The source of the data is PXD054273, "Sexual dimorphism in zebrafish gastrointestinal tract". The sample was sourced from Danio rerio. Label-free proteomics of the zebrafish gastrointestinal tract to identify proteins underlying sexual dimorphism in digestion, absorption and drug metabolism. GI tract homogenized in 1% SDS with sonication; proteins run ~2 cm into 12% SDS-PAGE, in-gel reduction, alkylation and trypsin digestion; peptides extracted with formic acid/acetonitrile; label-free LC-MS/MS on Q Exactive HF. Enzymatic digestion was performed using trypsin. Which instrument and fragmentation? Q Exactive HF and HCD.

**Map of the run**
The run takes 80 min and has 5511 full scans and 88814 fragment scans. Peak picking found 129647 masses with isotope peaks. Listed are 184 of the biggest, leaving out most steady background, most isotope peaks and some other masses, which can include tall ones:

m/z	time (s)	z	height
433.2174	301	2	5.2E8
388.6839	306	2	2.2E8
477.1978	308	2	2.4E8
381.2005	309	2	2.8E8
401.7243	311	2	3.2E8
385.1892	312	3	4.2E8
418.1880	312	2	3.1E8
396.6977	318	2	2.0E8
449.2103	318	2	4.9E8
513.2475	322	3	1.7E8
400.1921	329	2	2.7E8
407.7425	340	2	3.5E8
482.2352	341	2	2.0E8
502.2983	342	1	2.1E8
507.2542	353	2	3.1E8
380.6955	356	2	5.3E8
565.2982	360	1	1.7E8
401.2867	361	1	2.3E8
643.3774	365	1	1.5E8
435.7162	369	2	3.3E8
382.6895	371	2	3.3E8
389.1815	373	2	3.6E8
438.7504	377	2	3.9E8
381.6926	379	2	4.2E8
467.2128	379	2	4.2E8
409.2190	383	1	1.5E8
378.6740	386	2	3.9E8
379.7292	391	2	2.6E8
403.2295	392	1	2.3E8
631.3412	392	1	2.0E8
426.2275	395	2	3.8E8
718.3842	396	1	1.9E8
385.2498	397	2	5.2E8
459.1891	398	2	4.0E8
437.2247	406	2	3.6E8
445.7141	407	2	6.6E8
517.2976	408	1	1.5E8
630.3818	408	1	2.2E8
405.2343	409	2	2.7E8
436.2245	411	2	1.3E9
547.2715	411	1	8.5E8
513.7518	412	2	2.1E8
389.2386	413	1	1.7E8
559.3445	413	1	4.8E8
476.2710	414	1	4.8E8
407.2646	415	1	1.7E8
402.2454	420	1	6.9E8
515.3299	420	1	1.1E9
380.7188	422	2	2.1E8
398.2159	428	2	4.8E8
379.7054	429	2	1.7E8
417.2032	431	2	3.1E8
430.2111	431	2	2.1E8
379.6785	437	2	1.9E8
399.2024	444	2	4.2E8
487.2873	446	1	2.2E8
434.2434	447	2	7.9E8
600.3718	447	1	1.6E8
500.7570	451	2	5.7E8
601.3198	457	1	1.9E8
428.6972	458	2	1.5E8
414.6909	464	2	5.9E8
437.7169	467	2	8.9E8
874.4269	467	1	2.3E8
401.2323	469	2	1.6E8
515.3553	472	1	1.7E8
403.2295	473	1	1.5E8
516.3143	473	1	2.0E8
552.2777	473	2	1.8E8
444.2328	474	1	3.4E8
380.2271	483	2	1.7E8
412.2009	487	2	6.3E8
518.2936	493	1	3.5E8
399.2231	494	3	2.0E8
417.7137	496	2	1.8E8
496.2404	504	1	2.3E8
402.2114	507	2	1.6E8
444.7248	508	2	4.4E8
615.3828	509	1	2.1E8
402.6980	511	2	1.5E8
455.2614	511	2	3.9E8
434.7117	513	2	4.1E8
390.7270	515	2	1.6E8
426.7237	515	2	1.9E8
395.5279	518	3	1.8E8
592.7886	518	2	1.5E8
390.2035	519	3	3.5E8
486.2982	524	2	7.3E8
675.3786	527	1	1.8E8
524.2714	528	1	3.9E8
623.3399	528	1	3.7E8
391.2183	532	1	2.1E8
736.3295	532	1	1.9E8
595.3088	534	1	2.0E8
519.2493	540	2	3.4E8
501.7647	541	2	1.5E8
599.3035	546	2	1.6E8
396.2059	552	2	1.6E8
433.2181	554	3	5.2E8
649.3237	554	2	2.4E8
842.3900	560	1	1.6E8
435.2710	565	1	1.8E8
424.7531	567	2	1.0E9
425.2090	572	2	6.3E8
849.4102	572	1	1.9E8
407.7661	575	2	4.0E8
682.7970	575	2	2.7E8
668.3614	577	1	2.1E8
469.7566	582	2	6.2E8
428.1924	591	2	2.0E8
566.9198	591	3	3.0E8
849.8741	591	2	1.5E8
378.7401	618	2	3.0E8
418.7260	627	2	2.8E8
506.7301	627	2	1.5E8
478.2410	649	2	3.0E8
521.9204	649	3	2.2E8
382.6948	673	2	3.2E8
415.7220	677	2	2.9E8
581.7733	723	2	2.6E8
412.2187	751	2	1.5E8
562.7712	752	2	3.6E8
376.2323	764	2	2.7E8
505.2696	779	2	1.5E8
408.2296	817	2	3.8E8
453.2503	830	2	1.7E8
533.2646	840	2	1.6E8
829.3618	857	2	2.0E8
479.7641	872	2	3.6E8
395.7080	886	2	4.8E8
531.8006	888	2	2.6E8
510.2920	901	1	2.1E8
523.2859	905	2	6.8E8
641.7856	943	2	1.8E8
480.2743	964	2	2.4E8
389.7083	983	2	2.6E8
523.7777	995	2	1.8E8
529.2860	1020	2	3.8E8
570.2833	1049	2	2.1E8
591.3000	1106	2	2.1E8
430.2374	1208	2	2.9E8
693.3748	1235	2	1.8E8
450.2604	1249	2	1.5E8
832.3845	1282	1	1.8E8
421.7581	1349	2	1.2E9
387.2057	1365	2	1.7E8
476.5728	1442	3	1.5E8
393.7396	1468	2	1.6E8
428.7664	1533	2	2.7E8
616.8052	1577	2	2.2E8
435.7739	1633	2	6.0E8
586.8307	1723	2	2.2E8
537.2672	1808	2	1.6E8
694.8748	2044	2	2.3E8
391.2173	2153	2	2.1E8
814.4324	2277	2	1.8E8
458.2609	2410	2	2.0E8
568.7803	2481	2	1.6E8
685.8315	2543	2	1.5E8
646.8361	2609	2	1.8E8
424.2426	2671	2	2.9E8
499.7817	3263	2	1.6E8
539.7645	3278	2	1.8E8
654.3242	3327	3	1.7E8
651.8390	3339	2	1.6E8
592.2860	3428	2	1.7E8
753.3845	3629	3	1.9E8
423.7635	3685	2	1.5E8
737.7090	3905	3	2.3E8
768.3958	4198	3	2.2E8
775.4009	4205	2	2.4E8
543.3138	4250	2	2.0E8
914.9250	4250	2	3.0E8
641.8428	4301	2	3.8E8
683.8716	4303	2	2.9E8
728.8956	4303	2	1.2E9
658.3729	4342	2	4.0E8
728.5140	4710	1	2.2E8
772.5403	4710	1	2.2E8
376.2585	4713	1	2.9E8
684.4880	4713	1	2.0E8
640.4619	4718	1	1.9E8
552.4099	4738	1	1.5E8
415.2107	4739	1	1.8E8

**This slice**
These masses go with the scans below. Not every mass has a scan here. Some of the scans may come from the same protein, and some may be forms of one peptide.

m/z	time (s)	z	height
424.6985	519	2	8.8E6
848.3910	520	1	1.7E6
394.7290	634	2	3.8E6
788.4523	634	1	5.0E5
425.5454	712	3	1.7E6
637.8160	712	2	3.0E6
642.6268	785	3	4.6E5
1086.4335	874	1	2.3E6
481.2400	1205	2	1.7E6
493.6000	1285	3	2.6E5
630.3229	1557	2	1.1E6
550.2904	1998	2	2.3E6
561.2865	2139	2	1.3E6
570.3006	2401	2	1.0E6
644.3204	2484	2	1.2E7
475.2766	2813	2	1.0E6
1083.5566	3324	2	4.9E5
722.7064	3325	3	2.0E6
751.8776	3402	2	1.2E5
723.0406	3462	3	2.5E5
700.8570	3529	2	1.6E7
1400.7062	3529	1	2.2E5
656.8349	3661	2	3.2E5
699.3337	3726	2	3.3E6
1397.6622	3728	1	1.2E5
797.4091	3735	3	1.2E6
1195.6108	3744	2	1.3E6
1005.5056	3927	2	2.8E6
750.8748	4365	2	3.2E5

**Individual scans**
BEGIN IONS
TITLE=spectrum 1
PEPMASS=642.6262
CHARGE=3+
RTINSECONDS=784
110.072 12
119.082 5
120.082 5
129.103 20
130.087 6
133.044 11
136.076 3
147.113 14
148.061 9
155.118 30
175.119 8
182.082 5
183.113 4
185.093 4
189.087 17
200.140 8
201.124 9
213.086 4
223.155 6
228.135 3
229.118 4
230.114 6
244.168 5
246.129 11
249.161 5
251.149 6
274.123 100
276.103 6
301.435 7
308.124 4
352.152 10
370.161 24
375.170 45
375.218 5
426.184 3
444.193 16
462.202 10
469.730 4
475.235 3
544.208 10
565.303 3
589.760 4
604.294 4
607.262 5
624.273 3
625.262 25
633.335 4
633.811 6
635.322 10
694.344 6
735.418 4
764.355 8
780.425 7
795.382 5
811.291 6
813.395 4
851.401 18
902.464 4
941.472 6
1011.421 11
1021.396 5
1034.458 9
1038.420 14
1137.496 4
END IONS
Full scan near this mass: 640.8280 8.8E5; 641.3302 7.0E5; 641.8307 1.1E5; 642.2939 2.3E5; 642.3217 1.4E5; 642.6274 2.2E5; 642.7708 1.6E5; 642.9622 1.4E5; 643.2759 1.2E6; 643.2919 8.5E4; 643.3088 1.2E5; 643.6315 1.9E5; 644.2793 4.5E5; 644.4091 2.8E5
Call: EVKPEETTC[Carbamidomethyl]SESC[Carbamidomethyl]LQK via the M+1 peak (prob. 99%)
Matched peaks: y1 147.113, y5 635.322, y6 764.355, y7 851.401, y8 1011.421, y10++ 607.262, b2 229.118, b7 813.395, y1-H2O 129.103, y1-NH3 130.087, b5-H2O 565.303, b6-H2O 694.344, b7-H2O 795.382, a2 201.124, immonium C(cam) 133.044

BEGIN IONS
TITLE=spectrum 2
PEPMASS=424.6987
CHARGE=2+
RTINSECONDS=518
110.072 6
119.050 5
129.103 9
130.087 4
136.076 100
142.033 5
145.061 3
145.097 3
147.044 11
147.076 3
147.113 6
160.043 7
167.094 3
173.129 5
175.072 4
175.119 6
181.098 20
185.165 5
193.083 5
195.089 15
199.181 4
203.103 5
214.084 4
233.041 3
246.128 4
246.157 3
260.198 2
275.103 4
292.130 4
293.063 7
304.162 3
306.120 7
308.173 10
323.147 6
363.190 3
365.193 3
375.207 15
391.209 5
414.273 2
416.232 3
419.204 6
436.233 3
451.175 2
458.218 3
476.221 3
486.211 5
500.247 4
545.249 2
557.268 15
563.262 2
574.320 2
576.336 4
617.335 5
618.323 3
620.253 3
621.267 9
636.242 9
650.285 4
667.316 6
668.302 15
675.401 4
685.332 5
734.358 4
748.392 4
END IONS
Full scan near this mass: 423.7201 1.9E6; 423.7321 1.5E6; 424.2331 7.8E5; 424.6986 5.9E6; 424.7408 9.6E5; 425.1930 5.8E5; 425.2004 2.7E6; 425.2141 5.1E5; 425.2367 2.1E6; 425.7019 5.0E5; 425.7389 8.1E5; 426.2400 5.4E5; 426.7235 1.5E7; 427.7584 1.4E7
Call: YQGHIGSS (prob. 99%)
Matched peaks: y2 193.083, y4 363.190, y5 500.247, y6 557.268, y7 685.332, b2 292.130, b4 486.211, y2-H2O 175.072, y7-H2O 667.316, y7-NH3 668.302, b2-NH3 275.103, a4 458.218, GHI internal 308.173, QGH internal 323.147, GHIG internal 365.193, QGHI internal 436.233, immonium H 110.072, immonium Y 136.076

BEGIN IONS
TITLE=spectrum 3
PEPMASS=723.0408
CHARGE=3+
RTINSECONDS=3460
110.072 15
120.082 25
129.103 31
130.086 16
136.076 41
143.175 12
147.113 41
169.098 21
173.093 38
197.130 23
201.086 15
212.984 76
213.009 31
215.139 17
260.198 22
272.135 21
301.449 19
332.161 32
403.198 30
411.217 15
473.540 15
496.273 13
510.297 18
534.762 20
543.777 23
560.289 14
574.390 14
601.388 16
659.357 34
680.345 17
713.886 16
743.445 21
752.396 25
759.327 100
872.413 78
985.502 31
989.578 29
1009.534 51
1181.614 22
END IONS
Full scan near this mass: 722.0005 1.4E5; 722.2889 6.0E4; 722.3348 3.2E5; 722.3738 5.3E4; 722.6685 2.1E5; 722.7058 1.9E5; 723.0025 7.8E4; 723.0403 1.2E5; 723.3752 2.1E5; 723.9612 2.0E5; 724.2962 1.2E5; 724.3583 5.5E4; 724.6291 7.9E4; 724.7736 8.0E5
Call: RDGIDSDIITAGTVNQVTYK via the M+1 peak (prob. 99%)
Matched peaks: y1 147.113, y4 510.297, y6 752.396, y9 1009.534, y11 1181.614, b2 272.135, b7 759.327, b8 872.413, b9 985.502, b10++ 543.777, y1-H2O 129.103, y1-NH3 130.086, y9-H2O++ 496.273, TA internal 173.093, IT-H2O internal 197.130, IT internal 215.139, immonium Y 136.076

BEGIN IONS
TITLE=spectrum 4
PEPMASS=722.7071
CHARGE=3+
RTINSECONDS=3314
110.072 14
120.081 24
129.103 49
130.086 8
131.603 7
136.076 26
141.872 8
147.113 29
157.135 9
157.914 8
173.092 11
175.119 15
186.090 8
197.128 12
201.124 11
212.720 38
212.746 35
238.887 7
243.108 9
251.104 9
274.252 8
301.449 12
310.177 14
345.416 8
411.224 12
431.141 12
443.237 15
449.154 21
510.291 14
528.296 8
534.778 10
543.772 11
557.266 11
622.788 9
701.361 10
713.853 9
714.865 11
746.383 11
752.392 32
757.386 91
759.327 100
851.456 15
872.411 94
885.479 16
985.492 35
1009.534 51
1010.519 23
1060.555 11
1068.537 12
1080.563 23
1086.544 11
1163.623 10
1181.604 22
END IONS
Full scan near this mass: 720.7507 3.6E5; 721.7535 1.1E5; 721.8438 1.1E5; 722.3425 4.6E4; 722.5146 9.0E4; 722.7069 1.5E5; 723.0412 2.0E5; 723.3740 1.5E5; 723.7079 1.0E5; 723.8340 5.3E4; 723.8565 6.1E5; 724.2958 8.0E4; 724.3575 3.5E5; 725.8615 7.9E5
Call: RDGIDSDIITAGTVNQVTYK (prob. 99%)
Matched peaks: y1 147.113, y2 310.177, y3 411.224, y4 510.291, y6 752.392, y7 851.456, y9 1009.534, y10 1080.563, y11 1181.604, b5 557.266, b7 759.327, b8 872.411, b9 985.492, b10 1086.544, b10++ 543.772, b19++ 1010.519, y1-H2O 129.103, y1-NH3 130.086, y11-H2O 1163.623, b10-H2O 1068.537, b10-H2O++ 534.778, TA internal 173.092, TV internal 201.124, NQ internal 243.108, immonium Y 136.076

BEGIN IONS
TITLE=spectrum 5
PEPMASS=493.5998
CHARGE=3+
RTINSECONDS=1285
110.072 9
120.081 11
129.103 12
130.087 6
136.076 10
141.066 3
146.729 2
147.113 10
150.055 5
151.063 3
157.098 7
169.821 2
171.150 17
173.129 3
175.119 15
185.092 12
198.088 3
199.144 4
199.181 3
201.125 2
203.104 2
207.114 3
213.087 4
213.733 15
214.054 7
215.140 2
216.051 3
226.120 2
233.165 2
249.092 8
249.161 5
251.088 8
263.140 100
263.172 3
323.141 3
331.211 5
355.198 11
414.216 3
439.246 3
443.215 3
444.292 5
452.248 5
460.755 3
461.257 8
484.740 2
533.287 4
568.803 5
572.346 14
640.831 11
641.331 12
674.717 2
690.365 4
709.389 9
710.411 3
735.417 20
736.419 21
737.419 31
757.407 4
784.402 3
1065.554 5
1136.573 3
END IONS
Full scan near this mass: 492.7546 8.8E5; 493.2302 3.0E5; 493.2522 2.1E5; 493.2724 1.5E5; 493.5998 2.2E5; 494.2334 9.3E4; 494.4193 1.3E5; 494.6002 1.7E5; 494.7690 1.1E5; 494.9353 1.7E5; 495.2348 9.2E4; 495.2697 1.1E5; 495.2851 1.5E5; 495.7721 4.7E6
Call: VVGSAGGDDKVAYLK (prob. 90%)
Matched peaks: y1 147.113, y10 1065.554, y10++ 533.287, y11++ 568.803, y13++ 640.831, y14++ 690.365, b2 199.144, y1-H2O 129.103, y1-NH3 130.087, b11-NH3++ 484.740, a2 171.150, immonium Y 136.076, y13++ isotope 641.331

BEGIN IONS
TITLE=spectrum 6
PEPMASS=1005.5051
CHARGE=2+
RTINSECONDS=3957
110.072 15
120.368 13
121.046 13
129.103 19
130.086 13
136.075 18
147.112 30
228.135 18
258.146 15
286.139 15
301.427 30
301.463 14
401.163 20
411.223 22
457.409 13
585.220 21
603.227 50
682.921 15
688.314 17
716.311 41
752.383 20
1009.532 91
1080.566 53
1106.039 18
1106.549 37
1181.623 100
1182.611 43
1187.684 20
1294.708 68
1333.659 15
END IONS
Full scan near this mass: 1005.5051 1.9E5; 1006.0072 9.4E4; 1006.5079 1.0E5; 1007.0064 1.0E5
Against scan 4, the neutral mass is about 156.10 Da lighter. The peaks in common include scan 4's y1, y3, y6, y9, y10 and y11. Moved by the same mass: scan 4's b5 to 401.163 (b4 here), b7 to 603.227 (b6 here), b8 to 716.311 (b7 here).
Call: DGIDSDIITAGTVNQVTYK (prob. 99%)
Matched peaks: y1 147.112, y3 411.223, y6 752.383, y9 1009.532, y10 1080.566, y11 1181.623, y12 1294.708, b3 286.139, b4 401.163, b6 603.227, b7 716.311, y1-H2O 129.103, y1-NH3 130.086, b6-H2O 585.220, a3 258.146, a7 688.314, QV internal 228.135, immonium Y 136.075

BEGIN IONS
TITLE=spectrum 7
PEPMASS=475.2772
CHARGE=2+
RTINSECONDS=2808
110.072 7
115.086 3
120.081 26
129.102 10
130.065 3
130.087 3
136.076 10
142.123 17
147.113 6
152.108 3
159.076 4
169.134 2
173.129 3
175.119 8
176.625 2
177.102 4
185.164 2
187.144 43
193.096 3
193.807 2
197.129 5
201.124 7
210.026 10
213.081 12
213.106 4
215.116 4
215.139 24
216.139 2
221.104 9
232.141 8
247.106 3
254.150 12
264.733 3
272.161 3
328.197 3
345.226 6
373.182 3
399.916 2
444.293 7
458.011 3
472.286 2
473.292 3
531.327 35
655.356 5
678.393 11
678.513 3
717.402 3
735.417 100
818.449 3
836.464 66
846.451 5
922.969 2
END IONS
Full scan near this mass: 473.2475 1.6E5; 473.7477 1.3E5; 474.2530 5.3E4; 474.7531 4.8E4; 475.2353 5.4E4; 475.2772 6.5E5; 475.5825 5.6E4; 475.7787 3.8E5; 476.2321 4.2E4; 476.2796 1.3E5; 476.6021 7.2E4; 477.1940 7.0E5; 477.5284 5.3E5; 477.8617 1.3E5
Call: ITGFSVIGR (prob. 99%)
Matched peaks: y1 175.119, y2 232.141, y3 345.226, y4 444.293, y5 531.327, y6 678.393, y7 735.417, y8 836.464, b2 215.139, b3 272.161, y2-NH3 215.116, y3-NH3 328.197, y7-H2O 717.402, y8-H2O 818.449, b2-H2O 197.129, b3-H2O 254.150, a2 187.144, TG internal 159.076, immonium F 120.081

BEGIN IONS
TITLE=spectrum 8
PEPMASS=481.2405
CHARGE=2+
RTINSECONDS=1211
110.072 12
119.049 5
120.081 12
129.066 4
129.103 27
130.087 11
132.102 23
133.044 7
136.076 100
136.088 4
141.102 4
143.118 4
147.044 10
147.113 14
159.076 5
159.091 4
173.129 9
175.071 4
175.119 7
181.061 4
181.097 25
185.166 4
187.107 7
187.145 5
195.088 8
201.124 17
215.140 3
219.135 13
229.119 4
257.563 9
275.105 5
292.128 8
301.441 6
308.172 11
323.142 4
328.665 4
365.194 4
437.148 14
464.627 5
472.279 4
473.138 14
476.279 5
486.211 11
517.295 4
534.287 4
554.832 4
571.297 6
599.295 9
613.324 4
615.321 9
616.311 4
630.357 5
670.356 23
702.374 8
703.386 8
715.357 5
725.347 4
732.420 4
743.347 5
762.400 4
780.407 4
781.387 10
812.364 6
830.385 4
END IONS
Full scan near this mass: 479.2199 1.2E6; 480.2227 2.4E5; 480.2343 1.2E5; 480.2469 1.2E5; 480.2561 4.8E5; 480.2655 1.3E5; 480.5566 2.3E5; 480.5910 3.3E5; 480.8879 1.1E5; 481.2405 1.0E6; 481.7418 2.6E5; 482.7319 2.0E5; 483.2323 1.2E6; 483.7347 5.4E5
Compared with scan 2, this peptide measures about 113.08 Da heavier. Shared peaks include that scan's b2 and b4. Shifted by that mass: scan 2's y4 to 476.279 (y5 here), y5 to 613.324 (y6 here), y6 to 670.356 (y7 here).
Call: YQGHIGSSL (prob. 99%)
Matched peaks: y1 132.102, y2 219.135, y5 476.279, y6 613.324, y7 670.356, b2 292.128, b4 486.211, b5 599.295, b6++ 328.665, b7 743.347, b8 830.385, y2-H2O 201.124, y8-H2O 780.407, y8-NH3 781.387, b2-NH3 275.105, b7-H2O 725.347, b8-H2O 812.364, a5 571.297, a7 715.357, SS internal 175.071, GH internal 195.088, GHI internal 308.172, GHIG internal 365.194, immonium H 110.072, immonium Y 136.076

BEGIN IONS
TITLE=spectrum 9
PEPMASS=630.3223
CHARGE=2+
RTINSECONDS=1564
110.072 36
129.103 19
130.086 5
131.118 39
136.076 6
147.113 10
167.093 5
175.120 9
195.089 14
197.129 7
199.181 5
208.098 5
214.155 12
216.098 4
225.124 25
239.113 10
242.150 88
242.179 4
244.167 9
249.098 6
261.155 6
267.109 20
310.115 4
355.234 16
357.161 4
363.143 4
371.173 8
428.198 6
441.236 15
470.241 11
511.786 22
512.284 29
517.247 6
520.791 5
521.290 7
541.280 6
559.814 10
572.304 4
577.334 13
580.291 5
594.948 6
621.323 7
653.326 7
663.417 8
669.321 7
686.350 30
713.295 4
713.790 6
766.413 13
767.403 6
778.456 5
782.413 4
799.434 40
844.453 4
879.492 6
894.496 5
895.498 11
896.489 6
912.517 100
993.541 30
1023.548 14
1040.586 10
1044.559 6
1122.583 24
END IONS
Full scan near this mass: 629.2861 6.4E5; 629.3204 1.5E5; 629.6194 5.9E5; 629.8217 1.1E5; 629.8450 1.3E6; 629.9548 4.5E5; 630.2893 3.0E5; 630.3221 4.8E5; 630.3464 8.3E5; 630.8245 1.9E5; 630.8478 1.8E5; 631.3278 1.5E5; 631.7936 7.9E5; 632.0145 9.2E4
Call: HENTDVIYIR (prob. 99%)
Matched peaks: y1 175.120, y5 663.417, y6 778.456, y7 879.492, y8 993.541, y9 1122.583, b2 267.109, b2-H2O 249.098, b3-H2O 363.143, a2 239.113, precursor-H2O++ 621.323, immonium H 110.072, immonium Y 136.076

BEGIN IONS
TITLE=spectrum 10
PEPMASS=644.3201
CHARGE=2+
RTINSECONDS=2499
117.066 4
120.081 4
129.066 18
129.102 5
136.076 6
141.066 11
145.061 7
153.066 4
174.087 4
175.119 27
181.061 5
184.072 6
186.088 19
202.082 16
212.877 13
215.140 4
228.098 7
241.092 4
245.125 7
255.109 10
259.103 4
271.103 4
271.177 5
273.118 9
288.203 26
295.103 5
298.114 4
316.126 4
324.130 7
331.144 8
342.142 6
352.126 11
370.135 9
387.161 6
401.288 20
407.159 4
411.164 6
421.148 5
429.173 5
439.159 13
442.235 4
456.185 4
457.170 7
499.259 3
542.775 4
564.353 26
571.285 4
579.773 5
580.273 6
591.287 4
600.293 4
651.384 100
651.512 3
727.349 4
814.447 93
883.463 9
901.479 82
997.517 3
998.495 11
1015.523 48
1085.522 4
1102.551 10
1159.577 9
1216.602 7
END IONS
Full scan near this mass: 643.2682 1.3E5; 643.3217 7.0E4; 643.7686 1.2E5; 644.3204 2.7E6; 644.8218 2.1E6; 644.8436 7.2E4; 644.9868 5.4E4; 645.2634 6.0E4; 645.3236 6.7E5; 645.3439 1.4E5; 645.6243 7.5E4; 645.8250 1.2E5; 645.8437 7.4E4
Call: AGGSNSYSYILR (prob. 99%)
Matched peaks: y1 175.119, y2 288.203, y3 401.288, y4 564.353, y5 651.384, y6 814.447, y7 901.479, y8 1015.523, y9 1102.551, y10 1159.577, y11 1216.602, b2 129.066, b3 186.088, b4 273.118, b5 387.161, y2-NH3 271.177, y7-H2O 883.463, y7-H2O++ 442.235, y8-H2O 997.517, y8-NH3 998.495, y8-H2O++ 499.259, y9-NH3 1085.522, y9-H2O++ 542.775, y10-H2O++ 571.285, y11-NH3++ 600.293, b4-H2O 255.109, b5-NH3 370.135, b6-H2O 456.185, b6-NH3 457.170, a4 245.125, GS-CO internal 117.066, GS internal 145.061, SN-CO internal 174.087, SN-H2O internal 184.072, SN internal 202.082, GSN-H2O internal 241.092, GSN internal 259.103, GGSN internal 316.126, immonium Y 136.076

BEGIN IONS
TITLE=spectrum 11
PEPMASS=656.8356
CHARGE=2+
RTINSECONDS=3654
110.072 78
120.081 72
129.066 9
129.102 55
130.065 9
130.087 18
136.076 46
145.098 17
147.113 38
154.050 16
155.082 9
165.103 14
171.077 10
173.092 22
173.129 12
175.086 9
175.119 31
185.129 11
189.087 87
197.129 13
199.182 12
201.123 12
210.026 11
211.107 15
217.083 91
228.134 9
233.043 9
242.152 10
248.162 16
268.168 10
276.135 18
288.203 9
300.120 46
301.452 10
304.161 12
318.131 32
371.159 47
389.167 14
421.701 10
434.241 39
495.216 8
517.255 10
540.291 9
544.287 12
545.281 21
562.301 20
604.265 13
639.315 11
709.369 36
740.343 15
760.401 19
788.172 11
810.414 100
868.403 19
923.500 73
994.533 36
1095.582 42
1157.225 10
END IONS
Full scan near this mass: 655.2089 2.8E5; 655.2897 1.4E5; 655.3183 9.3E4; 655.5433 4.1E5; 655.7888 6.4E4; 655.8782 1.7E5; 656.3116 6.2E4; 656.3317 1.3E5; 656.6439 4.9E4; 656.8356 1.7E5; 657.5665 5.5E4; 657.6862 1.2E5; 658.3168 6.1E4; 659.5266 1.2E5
Call: SETALTFQWTK via the M+1 peak (prob. 99%)
Matched peaks: y1 147.113, y2 248.162, y3 434.241, y4 562.301, y5 709.369, y6 810.414, y7 923.500, y8 994.533, y9 1095.582, b2 217.083, b3 318.131, b4 389.167, y1-H2O 129.102, y1-NH3 130.087, y4-H2O 544.287, y4-NH3 545.281, b3-H2O 300.120, b4-H2O 371.159, a2 189.087, TA-CO internal 145.098, TA-H2O internal 155.082, TA internal 173.092, AL internal 185.129, FQ internal 276.135, immonium F 120.081

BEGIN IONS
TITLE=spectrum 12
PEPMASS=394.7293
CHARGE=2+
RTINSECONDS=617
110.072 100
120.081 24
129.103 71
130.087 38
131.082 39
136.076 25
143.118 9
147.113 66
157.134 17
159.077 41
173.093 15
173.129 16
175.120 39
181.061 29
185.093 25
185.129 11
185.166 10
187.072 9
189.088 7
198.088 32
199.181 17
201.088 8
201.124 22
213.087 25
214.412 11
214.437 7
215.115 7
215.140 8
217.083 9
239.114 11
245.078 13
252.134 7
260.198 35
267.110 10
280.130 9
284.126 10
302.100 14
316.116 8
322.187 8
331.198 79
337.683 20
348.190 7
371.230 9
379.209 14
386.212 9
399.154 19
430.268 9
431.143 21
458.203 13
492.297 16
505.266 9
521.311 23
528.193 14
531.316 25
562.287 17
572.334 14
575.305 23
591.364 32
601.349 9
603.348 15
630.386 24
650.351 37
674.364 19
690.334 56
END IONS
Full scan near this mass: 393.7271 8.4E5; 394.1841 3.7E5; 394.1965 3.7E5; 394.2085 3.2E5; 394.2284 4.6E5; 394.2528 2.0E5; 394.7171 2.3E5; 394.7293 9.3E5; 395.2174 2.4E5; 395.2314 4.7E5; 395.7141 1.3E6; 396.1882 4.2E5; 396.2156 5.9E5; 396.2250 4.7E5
Call: SAVTVPSK (prob. 98%)
Matched peaks: y1 147.113, y3 331.198, y4 430.268, y5 531.316, y6 630.386, b2 159.077, y1-H2O 129.103, y1-NH3 130.087, a2 131.082, AVTV internal 371.230

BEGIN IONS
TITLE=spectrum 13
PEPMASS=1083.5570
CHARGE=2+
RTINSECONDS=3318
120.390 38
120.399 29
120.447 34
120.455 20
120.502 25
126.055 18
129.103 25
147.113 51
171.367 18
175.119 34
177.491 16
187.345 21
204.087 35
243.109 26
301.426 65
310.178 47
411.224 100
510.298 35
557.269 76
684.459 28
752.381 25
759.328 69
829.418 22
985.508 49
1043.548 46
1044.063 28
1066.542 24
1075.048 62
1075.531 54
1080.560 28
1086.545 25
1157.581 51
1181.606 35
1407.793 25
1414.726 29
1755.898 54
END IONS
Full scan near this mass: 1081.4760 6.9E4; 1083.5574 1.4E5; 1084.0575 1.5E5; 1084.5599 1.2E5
The same neutral mass as scan 4, at another charge and at about the same time. The peaks in common include scan 4's b10, y1, y2, y3, y4, y6, y10 and y11.
Call: RDGIDSDIITAGTVNQVTYK (prob. 99%)
Matched peaks: y1 147.113, y2 310.178, y3 411.224, y4 510.298, y6 752.381, y10 1080.560, y11 1181.606, y13 1407.793, b5 557.269, b7 759.328, b9 985.508, b10 1086.545, b11 1157.581, b14 1414.726, b17 1755.898, y1-H2O 129.103, precursor-NH3++ 1075.048, NQ internal 243.109

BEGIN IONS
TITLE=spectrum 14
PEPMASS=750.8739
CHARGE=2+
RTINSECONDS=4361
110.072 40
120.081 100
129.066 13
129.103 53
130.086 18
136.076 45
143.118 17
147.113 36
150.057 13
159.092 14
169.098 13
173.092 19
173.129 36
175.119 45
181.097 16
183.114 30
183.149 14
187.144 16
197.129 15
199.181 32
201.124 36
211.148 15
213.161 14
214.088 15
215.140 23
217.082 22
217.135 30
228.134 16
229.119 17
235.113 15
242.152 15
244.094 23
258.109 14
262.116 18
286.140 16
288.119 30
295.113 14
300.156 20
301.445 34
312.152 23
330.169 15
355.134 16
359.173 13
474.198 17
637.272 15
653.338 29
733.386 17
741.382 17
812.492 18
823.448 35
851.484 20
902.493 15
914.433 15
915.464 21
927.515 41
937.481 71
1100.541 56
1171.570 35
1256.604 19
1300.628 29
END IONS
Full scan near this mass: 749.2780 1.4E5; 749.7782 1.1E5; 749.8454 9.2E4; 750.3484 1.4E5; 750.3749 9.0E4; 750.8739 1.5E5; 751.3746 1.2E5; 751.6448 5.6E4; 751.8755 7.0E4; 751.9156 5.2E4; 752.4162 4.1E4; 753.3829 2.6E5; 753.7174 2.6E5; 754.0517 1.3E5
Call: LSEAYNAVMEFVK (prob. 99%)
Matched peaks: y1 147.113, y5 653.338, y7 823.448, y8 937.481, y9 1100.541, y10 1171.570, y11 1300.628, b2 201.124, b3 330.169, y1-H2O 129.103, y1-NH3 130.086, b2-H2O 183.114, b3-H2O 312.152, a2 173.129, SEA internal 288.119, immonium F 120.081, immonium Y 136.076

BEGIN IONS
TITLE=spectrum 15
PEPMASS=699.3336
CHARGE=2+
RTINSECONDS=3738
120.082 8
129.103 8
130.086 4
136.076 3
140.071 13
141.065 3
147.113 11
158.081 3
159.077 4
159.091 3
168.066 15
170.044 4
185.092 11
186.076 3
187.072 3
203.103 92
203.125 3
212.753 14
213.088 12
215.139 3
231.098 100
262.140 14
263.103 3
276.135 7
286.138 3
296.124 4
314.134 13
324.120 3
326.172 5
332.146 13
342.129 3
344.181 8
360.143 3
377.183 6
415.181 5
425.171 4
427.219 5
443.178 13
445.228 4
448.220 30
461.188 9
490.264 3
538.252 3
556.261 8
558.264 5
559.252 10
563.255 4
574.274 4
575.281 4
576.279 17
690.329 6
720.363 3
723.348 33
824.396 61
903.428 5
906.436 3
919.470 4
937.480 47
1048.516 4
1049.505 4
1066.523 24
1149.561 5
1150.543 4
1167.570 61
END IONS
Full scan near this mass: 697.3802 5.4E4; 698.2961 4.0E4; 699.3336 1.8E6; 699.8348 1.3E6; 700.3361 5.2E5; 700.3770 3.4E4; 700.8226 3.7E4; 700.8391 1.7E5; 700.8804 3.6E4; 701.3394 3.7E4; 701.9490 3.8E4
Call: TETELTFQWDK (prob. 99%)
Matched peaks: y1 147.113, y2 262.140, y3 448.220, y4 576.279, y5 723.348, y6 824.396, y7 937.480, y8 1066.523, y9 1167.570, b2 231.098, b3 332.146, b4 461.188, b5 574.274, y1-H2O 129.103, y1-NH3 130.086, y4-H2O 558.264, y4-NH3 559.252, y7-H2O 919.470, y8-H2O 1048.516, y8-NH3 1049.505, y9-H2O 1149.561, y9-NH3 1150.543, y9-H2O++ 575.281, b2-H2O 213.088, b3-H2O 314.134, b4-H2O 443.178, b5-H2O 556.261, a2 203.103, precursor-H2O++ 690.329, LT internal 215.139, FQ internal 276.135, TEL-H2O internal 326.172, ETE-H2O internal 342.129, TEL internal 344.181, ETE internal 360.143, TFQ internal 377.183, TELT internal 445.228, LTFQ internal 490.264, immonium F 120.082, immonium W 159.091

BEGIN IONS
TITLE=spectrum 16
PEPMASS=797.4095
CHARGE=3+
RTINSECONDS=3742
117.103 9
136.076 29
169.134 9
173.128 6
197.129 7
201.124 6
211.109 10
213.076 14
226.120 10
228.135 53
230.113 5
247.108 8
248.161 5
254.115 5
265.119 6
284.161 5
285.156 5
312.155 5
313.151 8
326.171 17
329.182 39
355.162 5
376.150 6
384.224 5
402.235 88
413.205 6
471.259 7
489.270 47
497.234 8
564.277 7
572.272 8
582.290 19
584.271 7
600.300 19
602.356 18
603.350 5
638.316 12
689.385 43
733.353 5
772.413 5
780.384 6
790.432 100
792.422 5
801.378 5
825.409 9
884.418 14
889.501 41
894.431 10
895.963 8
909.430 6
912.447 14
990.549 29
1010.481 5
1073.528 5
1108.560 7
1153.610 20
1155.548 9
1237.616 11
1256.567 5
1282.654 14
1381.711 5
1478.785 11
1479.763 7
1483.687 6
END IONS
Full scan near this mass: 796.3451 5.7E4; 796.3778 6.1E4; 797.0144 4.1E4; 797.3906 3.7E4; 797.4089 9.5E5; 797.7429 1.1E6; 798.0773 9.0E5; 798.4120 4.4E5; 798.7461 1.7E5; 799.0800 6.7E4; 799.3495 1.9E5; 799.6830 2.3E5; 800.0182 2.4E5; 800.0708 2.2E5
Call: VQTPSSPQSPVEYTVTSLSPGTK (prob. 99%)
Matched peaks: y2 248.161, y4 402.235, y5 489.270, y6 602.356, y7 689.385, y8 790.432, y9 889.501, y10 990.549, y11 1153.610, y12 1282.654, y13 1381.711, y14 1478.785, y17++ 895.963, b2 228.135, b3 329.182, b6 600.300, b8 825.409, b9 912.447, b11 1108.560, b12 1237.616, y4-H2O 384.224, y5-H2O 471.259, y21-NH3++ 1073.528, b2-NH3 211.109, b3-NH3 312.155, b6-H2O 582.290, b9-H2O 894.431, PV-CO internal 169.134, TV-CO internal 173.128, PV internal 197.129, TV internal 201.124, PQ internal 226.120, QT internal 230.113, YT-H2O internal 247.108, YT internal 265.119, SPV internal 284.161, SPQ internal 313.151, PVE internal 326.171, SPVE internal 413.205, PSSPQ internal 497.234, PSSPQS internal 584.271, PQSPVE internal 638.316, immonium Y 136.076

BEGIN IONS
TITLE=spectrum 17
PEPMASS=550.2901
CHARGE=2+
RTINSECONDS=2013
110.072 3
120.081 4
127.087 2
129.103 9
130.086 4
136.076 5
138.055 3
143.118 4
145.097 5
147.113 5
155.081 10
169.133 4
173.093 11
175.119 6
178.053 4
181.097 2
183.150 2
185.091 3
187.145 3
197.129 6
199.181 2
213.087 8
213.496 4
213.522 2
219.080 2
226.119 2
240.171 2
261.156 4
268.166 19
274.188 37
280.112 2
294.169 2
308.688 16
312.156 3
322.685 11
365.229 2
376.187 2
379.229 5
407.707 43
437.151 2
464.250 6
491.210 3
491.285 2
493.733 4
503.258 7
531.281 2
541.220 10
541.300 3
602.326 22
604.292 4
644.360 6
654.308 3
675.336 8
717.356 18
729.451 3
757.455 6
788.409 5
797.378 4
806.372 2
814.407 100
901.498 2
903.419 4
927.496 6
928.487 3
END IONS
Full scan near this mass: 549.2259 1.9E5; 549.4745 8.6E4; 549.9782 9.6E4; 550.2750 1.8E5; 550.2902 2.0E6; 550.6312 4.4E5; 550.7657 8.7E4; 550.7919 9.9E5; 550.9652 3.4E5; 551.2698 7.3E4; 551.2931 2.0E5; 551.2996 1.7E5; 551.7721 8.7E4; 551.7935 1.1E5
Call: ATLPDVNDVR (prob. 99%)
Matched peaks: y1 175.119, y2 274.188, y4 503.258, y5 602.326, y6 717.356, y7 814.407, y7++ 407.707, y8 927.496, y8++ 464.250, b2 173.093, y7-NH3 797.378, b2-H2O 155.081, b3-H2O 268.166, a2 145.097, PD-CO internal 185.091, PD internal 213.087, PDV internal 312.156

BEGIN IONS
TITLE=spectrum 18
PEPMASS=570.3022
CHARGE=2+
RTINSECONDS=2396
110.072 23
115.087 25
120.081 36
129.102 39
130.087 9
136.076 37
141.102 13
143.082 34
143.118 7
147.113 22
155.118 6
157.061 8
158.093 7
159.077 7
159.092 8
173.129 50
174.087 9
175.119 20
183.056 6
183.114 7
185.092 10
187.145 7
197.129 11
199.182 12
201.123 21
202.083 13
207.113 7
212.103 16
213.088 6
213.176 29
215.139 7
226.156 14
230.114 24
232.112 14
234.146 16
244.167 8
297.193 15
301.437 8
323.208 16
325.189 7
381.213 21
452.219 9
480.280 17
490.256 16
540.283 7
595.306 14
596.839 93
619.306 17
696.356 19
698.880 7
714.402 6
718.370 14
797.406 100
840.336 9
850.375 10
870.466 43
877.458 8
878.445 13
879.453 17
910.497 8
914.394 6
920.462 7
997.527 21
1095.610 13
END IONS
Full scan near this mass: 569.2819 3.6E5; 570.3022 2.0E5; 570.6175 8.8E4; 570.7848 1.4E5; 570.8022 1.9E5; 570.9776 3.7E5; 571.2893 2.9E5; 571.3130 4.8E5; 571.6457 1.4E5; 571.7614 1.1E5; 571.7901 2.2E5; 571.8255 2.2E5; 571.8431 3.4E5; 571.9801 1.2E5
Call: AASITTDVFSK (prob. 99%)
Matched peaks: y1 147.113, y2 234.146, y3 381.213, y4 480.280, y5 595.306, y6 696.356, y7 797.406, y8 910.497, y9 997.527, b2 143.082, b3 230.114, y1-H2O 129.102, y1-NH3 130.087, y9-H2O++ 490.256, b3-H2O 212.103, b4-H2O 325.189, a2 115.087, immonium F 120.081

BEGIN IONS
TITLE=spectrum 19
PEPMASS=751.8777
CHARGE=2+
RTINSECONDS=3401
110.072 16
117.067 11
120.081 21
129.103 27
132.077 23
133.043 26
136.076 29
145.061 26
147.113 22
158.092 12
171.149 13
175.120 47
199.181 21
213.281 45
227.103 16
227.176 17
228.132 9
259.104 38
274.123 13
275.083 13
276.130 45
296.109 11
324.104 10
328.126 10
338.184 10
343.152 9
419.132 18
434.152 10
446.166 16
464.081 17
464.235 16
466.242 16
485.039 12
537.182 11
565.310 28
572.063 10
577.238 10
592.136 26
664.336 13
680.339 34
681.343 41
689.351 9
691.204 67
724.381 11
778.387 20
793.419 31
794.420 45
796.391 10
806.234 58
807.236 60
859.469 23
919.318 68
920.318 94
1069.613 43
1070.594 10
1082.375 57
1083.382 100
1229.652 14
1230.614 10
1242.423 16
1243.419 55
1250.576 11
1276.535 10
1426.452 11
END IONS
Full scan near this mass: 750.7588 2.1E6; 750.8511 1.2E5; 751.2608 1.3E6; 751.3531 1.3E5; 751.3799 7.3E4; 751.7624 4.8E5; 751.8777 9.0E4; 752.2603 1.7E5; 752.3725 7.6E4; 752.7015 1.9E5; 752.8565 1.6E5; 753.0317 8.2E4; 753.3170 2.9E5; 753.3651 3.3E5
Call: LC[Carbamidomethyl]C[Carbamidomethyl]PIGLAQEVSR (prob. 75%)
Matched peaks: y1 175.120, y6 689.351, y8 859.469, y10 1069.613, y11 1229.652, b2 274.123, b3 434.152, y1-NH3 158.092, b7-H2O 796.391, immonium C(cam) 133.043

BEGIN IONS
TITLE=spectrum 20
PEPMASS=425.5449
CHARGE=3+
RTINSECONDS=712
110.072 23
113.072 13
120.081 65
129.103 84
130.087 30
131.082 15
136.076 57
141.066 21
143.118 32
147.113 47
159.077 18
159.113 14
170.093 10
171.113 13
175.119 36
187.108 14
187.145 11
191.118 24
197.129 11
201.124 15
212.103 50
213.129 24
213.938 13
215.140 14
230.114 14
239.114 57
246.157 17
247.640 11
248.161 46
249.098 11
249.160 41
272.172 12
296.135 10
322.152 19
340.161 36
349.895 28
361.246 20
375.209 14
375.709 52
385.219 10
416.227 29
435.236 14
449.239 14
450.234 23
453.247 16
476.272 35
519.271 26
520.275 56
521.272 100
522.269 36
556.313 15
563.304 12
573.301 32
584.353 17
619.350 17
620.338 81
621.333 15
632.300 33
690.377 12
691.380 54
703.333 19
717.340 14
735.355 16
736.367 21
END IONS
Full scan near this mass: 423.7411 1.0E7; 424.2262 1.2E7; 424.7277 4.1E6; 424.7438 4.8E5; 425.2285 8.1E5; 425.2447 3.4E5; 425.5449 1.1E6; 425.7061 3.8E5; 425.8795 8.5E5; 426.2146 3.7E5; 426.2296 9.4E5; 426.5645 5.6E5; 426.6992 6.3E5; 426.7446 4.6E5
Call: THTLSDGSDLTK (prob. 99%)
Matched peaks: y1 147.113, y2 248.161, y3 361.246, y4 476.272, y5 563.304, y7 735.355, b2 239.114, b3 340.161, b4 453.247, y1-H2O 129.103, y1-NH3 130.087, y7-H2O 717.340, b3-H2O 322.152, b4-H2O 435.236, b5-H2O 522.269, immonium H 110.072

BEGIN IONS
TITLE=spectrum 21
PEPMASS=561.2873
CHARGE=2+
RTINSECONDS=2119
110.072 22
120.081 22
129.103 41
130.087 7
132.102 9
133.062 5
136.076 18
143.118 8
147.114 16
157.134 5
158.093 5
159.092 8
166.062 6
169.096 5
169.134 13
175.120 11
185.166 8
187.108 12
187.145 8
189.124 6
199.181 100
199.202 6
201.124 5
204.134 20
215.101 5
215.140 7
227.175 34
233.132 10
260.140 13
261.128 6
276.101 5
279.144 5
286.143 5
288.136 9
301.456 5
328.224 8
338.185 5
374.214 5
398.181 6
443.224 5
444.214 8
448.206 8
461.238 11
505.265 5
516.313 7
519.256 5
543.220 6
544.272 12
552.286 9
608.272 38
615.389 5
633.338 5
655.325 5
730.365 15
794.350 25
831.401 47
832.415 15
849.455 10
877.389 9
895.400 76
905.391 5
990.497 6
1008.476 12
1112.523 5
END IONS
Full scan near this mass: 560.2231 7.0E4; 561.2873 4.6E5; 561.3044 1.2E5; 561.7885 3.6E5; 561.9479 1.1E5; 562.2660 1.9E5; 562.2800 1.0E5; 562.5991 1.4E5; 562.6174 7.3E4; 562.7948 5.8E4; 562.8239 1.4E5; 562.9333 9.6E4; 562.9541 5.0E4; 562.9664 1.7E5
Call: LLTWM[Oxidation]QEGK (prob. 99%)
Matched peaks: y1 147.114, y2 204.134, y4 461.238, y5 608.272, y6 794.350, y7 895.400, y7++ 448.206, y8 1008.476, b2 227.175, b3 328.224, y1-H2O 129.103, y1-NH3 130.087, y2-NH3 187.108, y4-H2O 443.224, y4-NH3 444.214, y5-CH4SO 544.272, y7-CH4SO 831.401, y7-H2O 877.389, a2 199.181, precursor-H2O++ 552.286, LT-CO internal 187.145, LT internal 215.140, TW-CO internal 260.140, M[Oxidation]Q internal 276.101, TW internal 288.136, immonium W 159.092

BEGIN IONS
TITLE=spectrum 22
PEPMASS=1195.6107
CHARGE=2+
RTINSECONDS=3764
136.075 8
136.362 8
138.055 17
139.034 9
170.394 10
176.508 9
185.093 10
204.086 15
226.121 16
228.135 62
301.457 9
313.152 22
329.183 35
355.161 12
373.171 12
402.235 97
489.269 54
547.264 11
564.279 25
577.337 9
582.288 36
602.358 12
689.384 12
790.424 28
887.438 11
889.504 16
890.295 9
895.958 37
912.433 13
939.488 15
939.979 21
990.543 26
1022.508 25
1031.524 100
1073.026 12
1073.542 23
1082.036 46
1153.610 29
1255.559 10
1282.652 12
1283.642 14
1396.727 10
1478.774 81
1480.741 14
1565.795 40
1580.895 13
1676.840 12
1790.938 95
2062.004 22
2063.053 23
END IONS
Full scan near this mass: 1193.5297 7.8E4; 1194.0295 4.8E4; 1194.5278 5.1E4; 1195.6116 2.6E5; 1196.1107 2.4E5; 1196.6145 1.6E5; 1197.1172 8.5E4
The same neutral mass as scan 16, in a different charge state and at about the same time. Shared peaks include that scan's y7, y8, y9, y10, y11, y12, y14 and y17++.
Call: VQTPSSPQSPVEYTVTSLSPGTK (prob. 99%)
Matched peaks: y4 402.235, y5 489.269, y6 602.358, y7 689.384, y8 790.424, y9 889.504, y10 990.543, y11 1153.610, y12 1282.652, y14 1478.774, y15 1565.795, y17 1790.938, y17++ 895.958, y18++ 939.488, y20 2062.004, y20++ 1031.524, y21++ 1082.036, b2 228.135, b3 329.183, b9 912.433, y16-NH3 1676.840, y17-NH3++ 887.438, y20-H2O++ 1022.508, y21-H2O++ 1073.026, y21-NH3++ 1073.542, b6-H2O 582.288, PS internal 185.093, PQ internal 226.121, SPQ internal 313.152, TPSS internal 373.171, immonium Y 136.075

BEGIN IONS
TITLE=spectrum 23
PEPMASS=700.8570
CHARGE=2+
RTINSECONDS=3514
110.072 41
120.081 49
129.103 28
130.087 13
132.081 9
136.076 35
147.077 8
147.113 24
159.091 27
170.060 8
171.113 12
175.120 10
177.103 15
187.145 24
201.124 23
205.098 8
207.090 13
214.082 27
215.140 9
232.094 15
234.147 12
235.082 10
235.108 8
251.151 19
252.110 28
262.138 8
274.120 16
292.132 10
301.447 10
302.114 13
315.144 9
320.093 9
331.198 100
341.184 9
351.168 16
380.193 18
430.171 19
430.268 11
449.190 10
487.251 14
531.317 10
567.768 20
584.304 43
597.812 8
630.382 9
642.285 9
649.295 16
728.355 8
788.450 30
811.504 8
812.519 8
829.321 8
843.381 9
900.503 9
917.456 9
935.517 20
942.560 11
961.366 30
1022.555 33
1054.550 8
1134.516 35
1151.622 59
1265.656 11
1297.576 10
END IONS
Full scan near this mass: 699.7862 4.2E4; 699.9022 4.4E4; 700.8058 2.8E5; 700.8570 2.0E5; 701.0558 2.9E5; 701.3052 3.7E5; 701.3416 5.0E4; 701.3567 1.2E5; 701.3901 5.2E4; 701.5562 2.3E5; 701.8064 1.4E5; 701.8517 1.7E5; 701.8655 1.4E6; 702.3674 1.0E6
Against scan 12, this peptide measures about 612.26 Da heavier. The peaks in common include that scan's y1, y3, y4, y5 and y6.
Call: SSGFSFSAVTVPSK (prob. 99%)
Matched peaks: y1 147.113, y2 234.147, y3 331.198, y4 430.268, y5 531.317, y6 630.382, y8 788.450, y9 935.517, y10 1022.555, b3 232.094, y1-H2O 129.103, y1-NH3 130.087, y11-H2O 1151.622, b3-H2O 214.082, a2 147.077, SGF-H2O internal 274.120, SGF internal 292.132, immonium F 120.081

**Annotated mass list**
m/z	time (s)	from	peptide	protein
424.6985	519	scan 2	YQGHIGSS	psmb10
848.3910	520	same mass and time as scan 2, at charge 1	YQGHIGSS	psmb10
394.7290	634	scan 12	SAVTVPSK	ptprh
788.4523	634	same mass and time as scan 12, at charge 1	SAVTVPSK	ptprh
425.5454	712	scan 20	THTLSDGSDLTK	ptgr1.1
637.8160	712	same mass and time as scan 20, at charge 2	THTLSDGSDLTK	ptgr1.1
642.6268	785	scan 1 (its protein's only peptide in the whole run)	EVKPEETTC[Carbamidomethyl]SESC[Carbamidomethyl]LQK via the M+1 peak	timm9 (rests on one peptide)
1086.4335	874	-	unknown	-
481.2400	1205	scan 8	YQGHIGSSL	psmb10
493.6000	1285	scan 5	VVGSAGGDDKVAYLK	ptgr1.1
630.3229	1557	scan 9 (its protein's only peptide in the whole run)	HENTDVIYIR	tspan15 (rests on one peptide)
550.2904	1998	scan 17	ATLPDVNDVR	ptprh
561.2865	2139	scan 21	LLTWM[Oxidation]QEGK	ptgr1.1
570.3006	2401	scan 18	AASITTDVFSK	supt16h
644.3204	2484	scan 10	AGGSNSYSYILR	ptprh
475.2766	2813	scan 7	ITGFSVIGR	ptprh
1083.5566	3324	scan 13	RDGIDSDIITAGTVNQVTYK	ptprh
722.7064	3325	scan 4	RDGIDSDIITAGTVNQVTYK	ptprh
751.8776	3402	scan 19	LC[Carbamidomethyl]C[Carbamidomethyl]PIGLAQEVSR (uncertain)	cog8, if the peptide is right
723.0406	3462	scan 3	RDGIDSDIITAGTVNQVTYK via the M+1 peak	ptprh
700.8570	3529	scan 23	SSGFSFSAVTVPSK	ptprh
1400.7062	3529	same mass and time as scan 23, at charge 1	SSGFSFSAVTVPSK	ptprh
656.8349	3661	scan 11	SETALTFQWTK via the M+1 peak	ptprh
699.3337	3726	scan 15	TETELTFQWDK	ptprh
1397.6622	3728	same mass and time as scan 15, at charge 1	TETELTFQWDK	ptprh
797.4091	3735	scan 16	VQTPSSPQSPVEYTVTSLSPGTK	ptprh
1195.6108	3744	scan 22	VQTPSSPQSPVEYTVTSLSPGTK	ptprh
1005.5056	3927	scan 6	DGIDSDIITAGTVNQVTYK	ptprh
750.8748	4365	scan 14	LSEAYNAVMEFVK	supt16h

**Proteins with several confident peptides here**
- Scans 2 and 8: 2 peptides of Proteasome subunit beta (psmb10, F1QR78). These scans cover residues 132-140 of its 276 residues.
- Scans 3, 4, 6, 7, 10, 11, 12, 13, 15, 16, 17, 22 and 23: 10 peptides of protein-tyrosine-phosphatase (ptprh, A0A8M6YYB8). These scans cover residues 19-28, 33-75, 230-252 and 266-299 of its 1068 residues.
- Scans 5, 20 and 21: 3 peptides of Prostaglandin reductase 1 (ptgr1.1, Q5PRB9). These scans cover residues 94-105, 170-184 and 287-295 of its 329 residues.
- Scans 14 and 18: 2 peptides of FACT complex subunit (supt16h, A5A4L9). These scans cover residues 186-196 and 322-334 of its 1033 residues.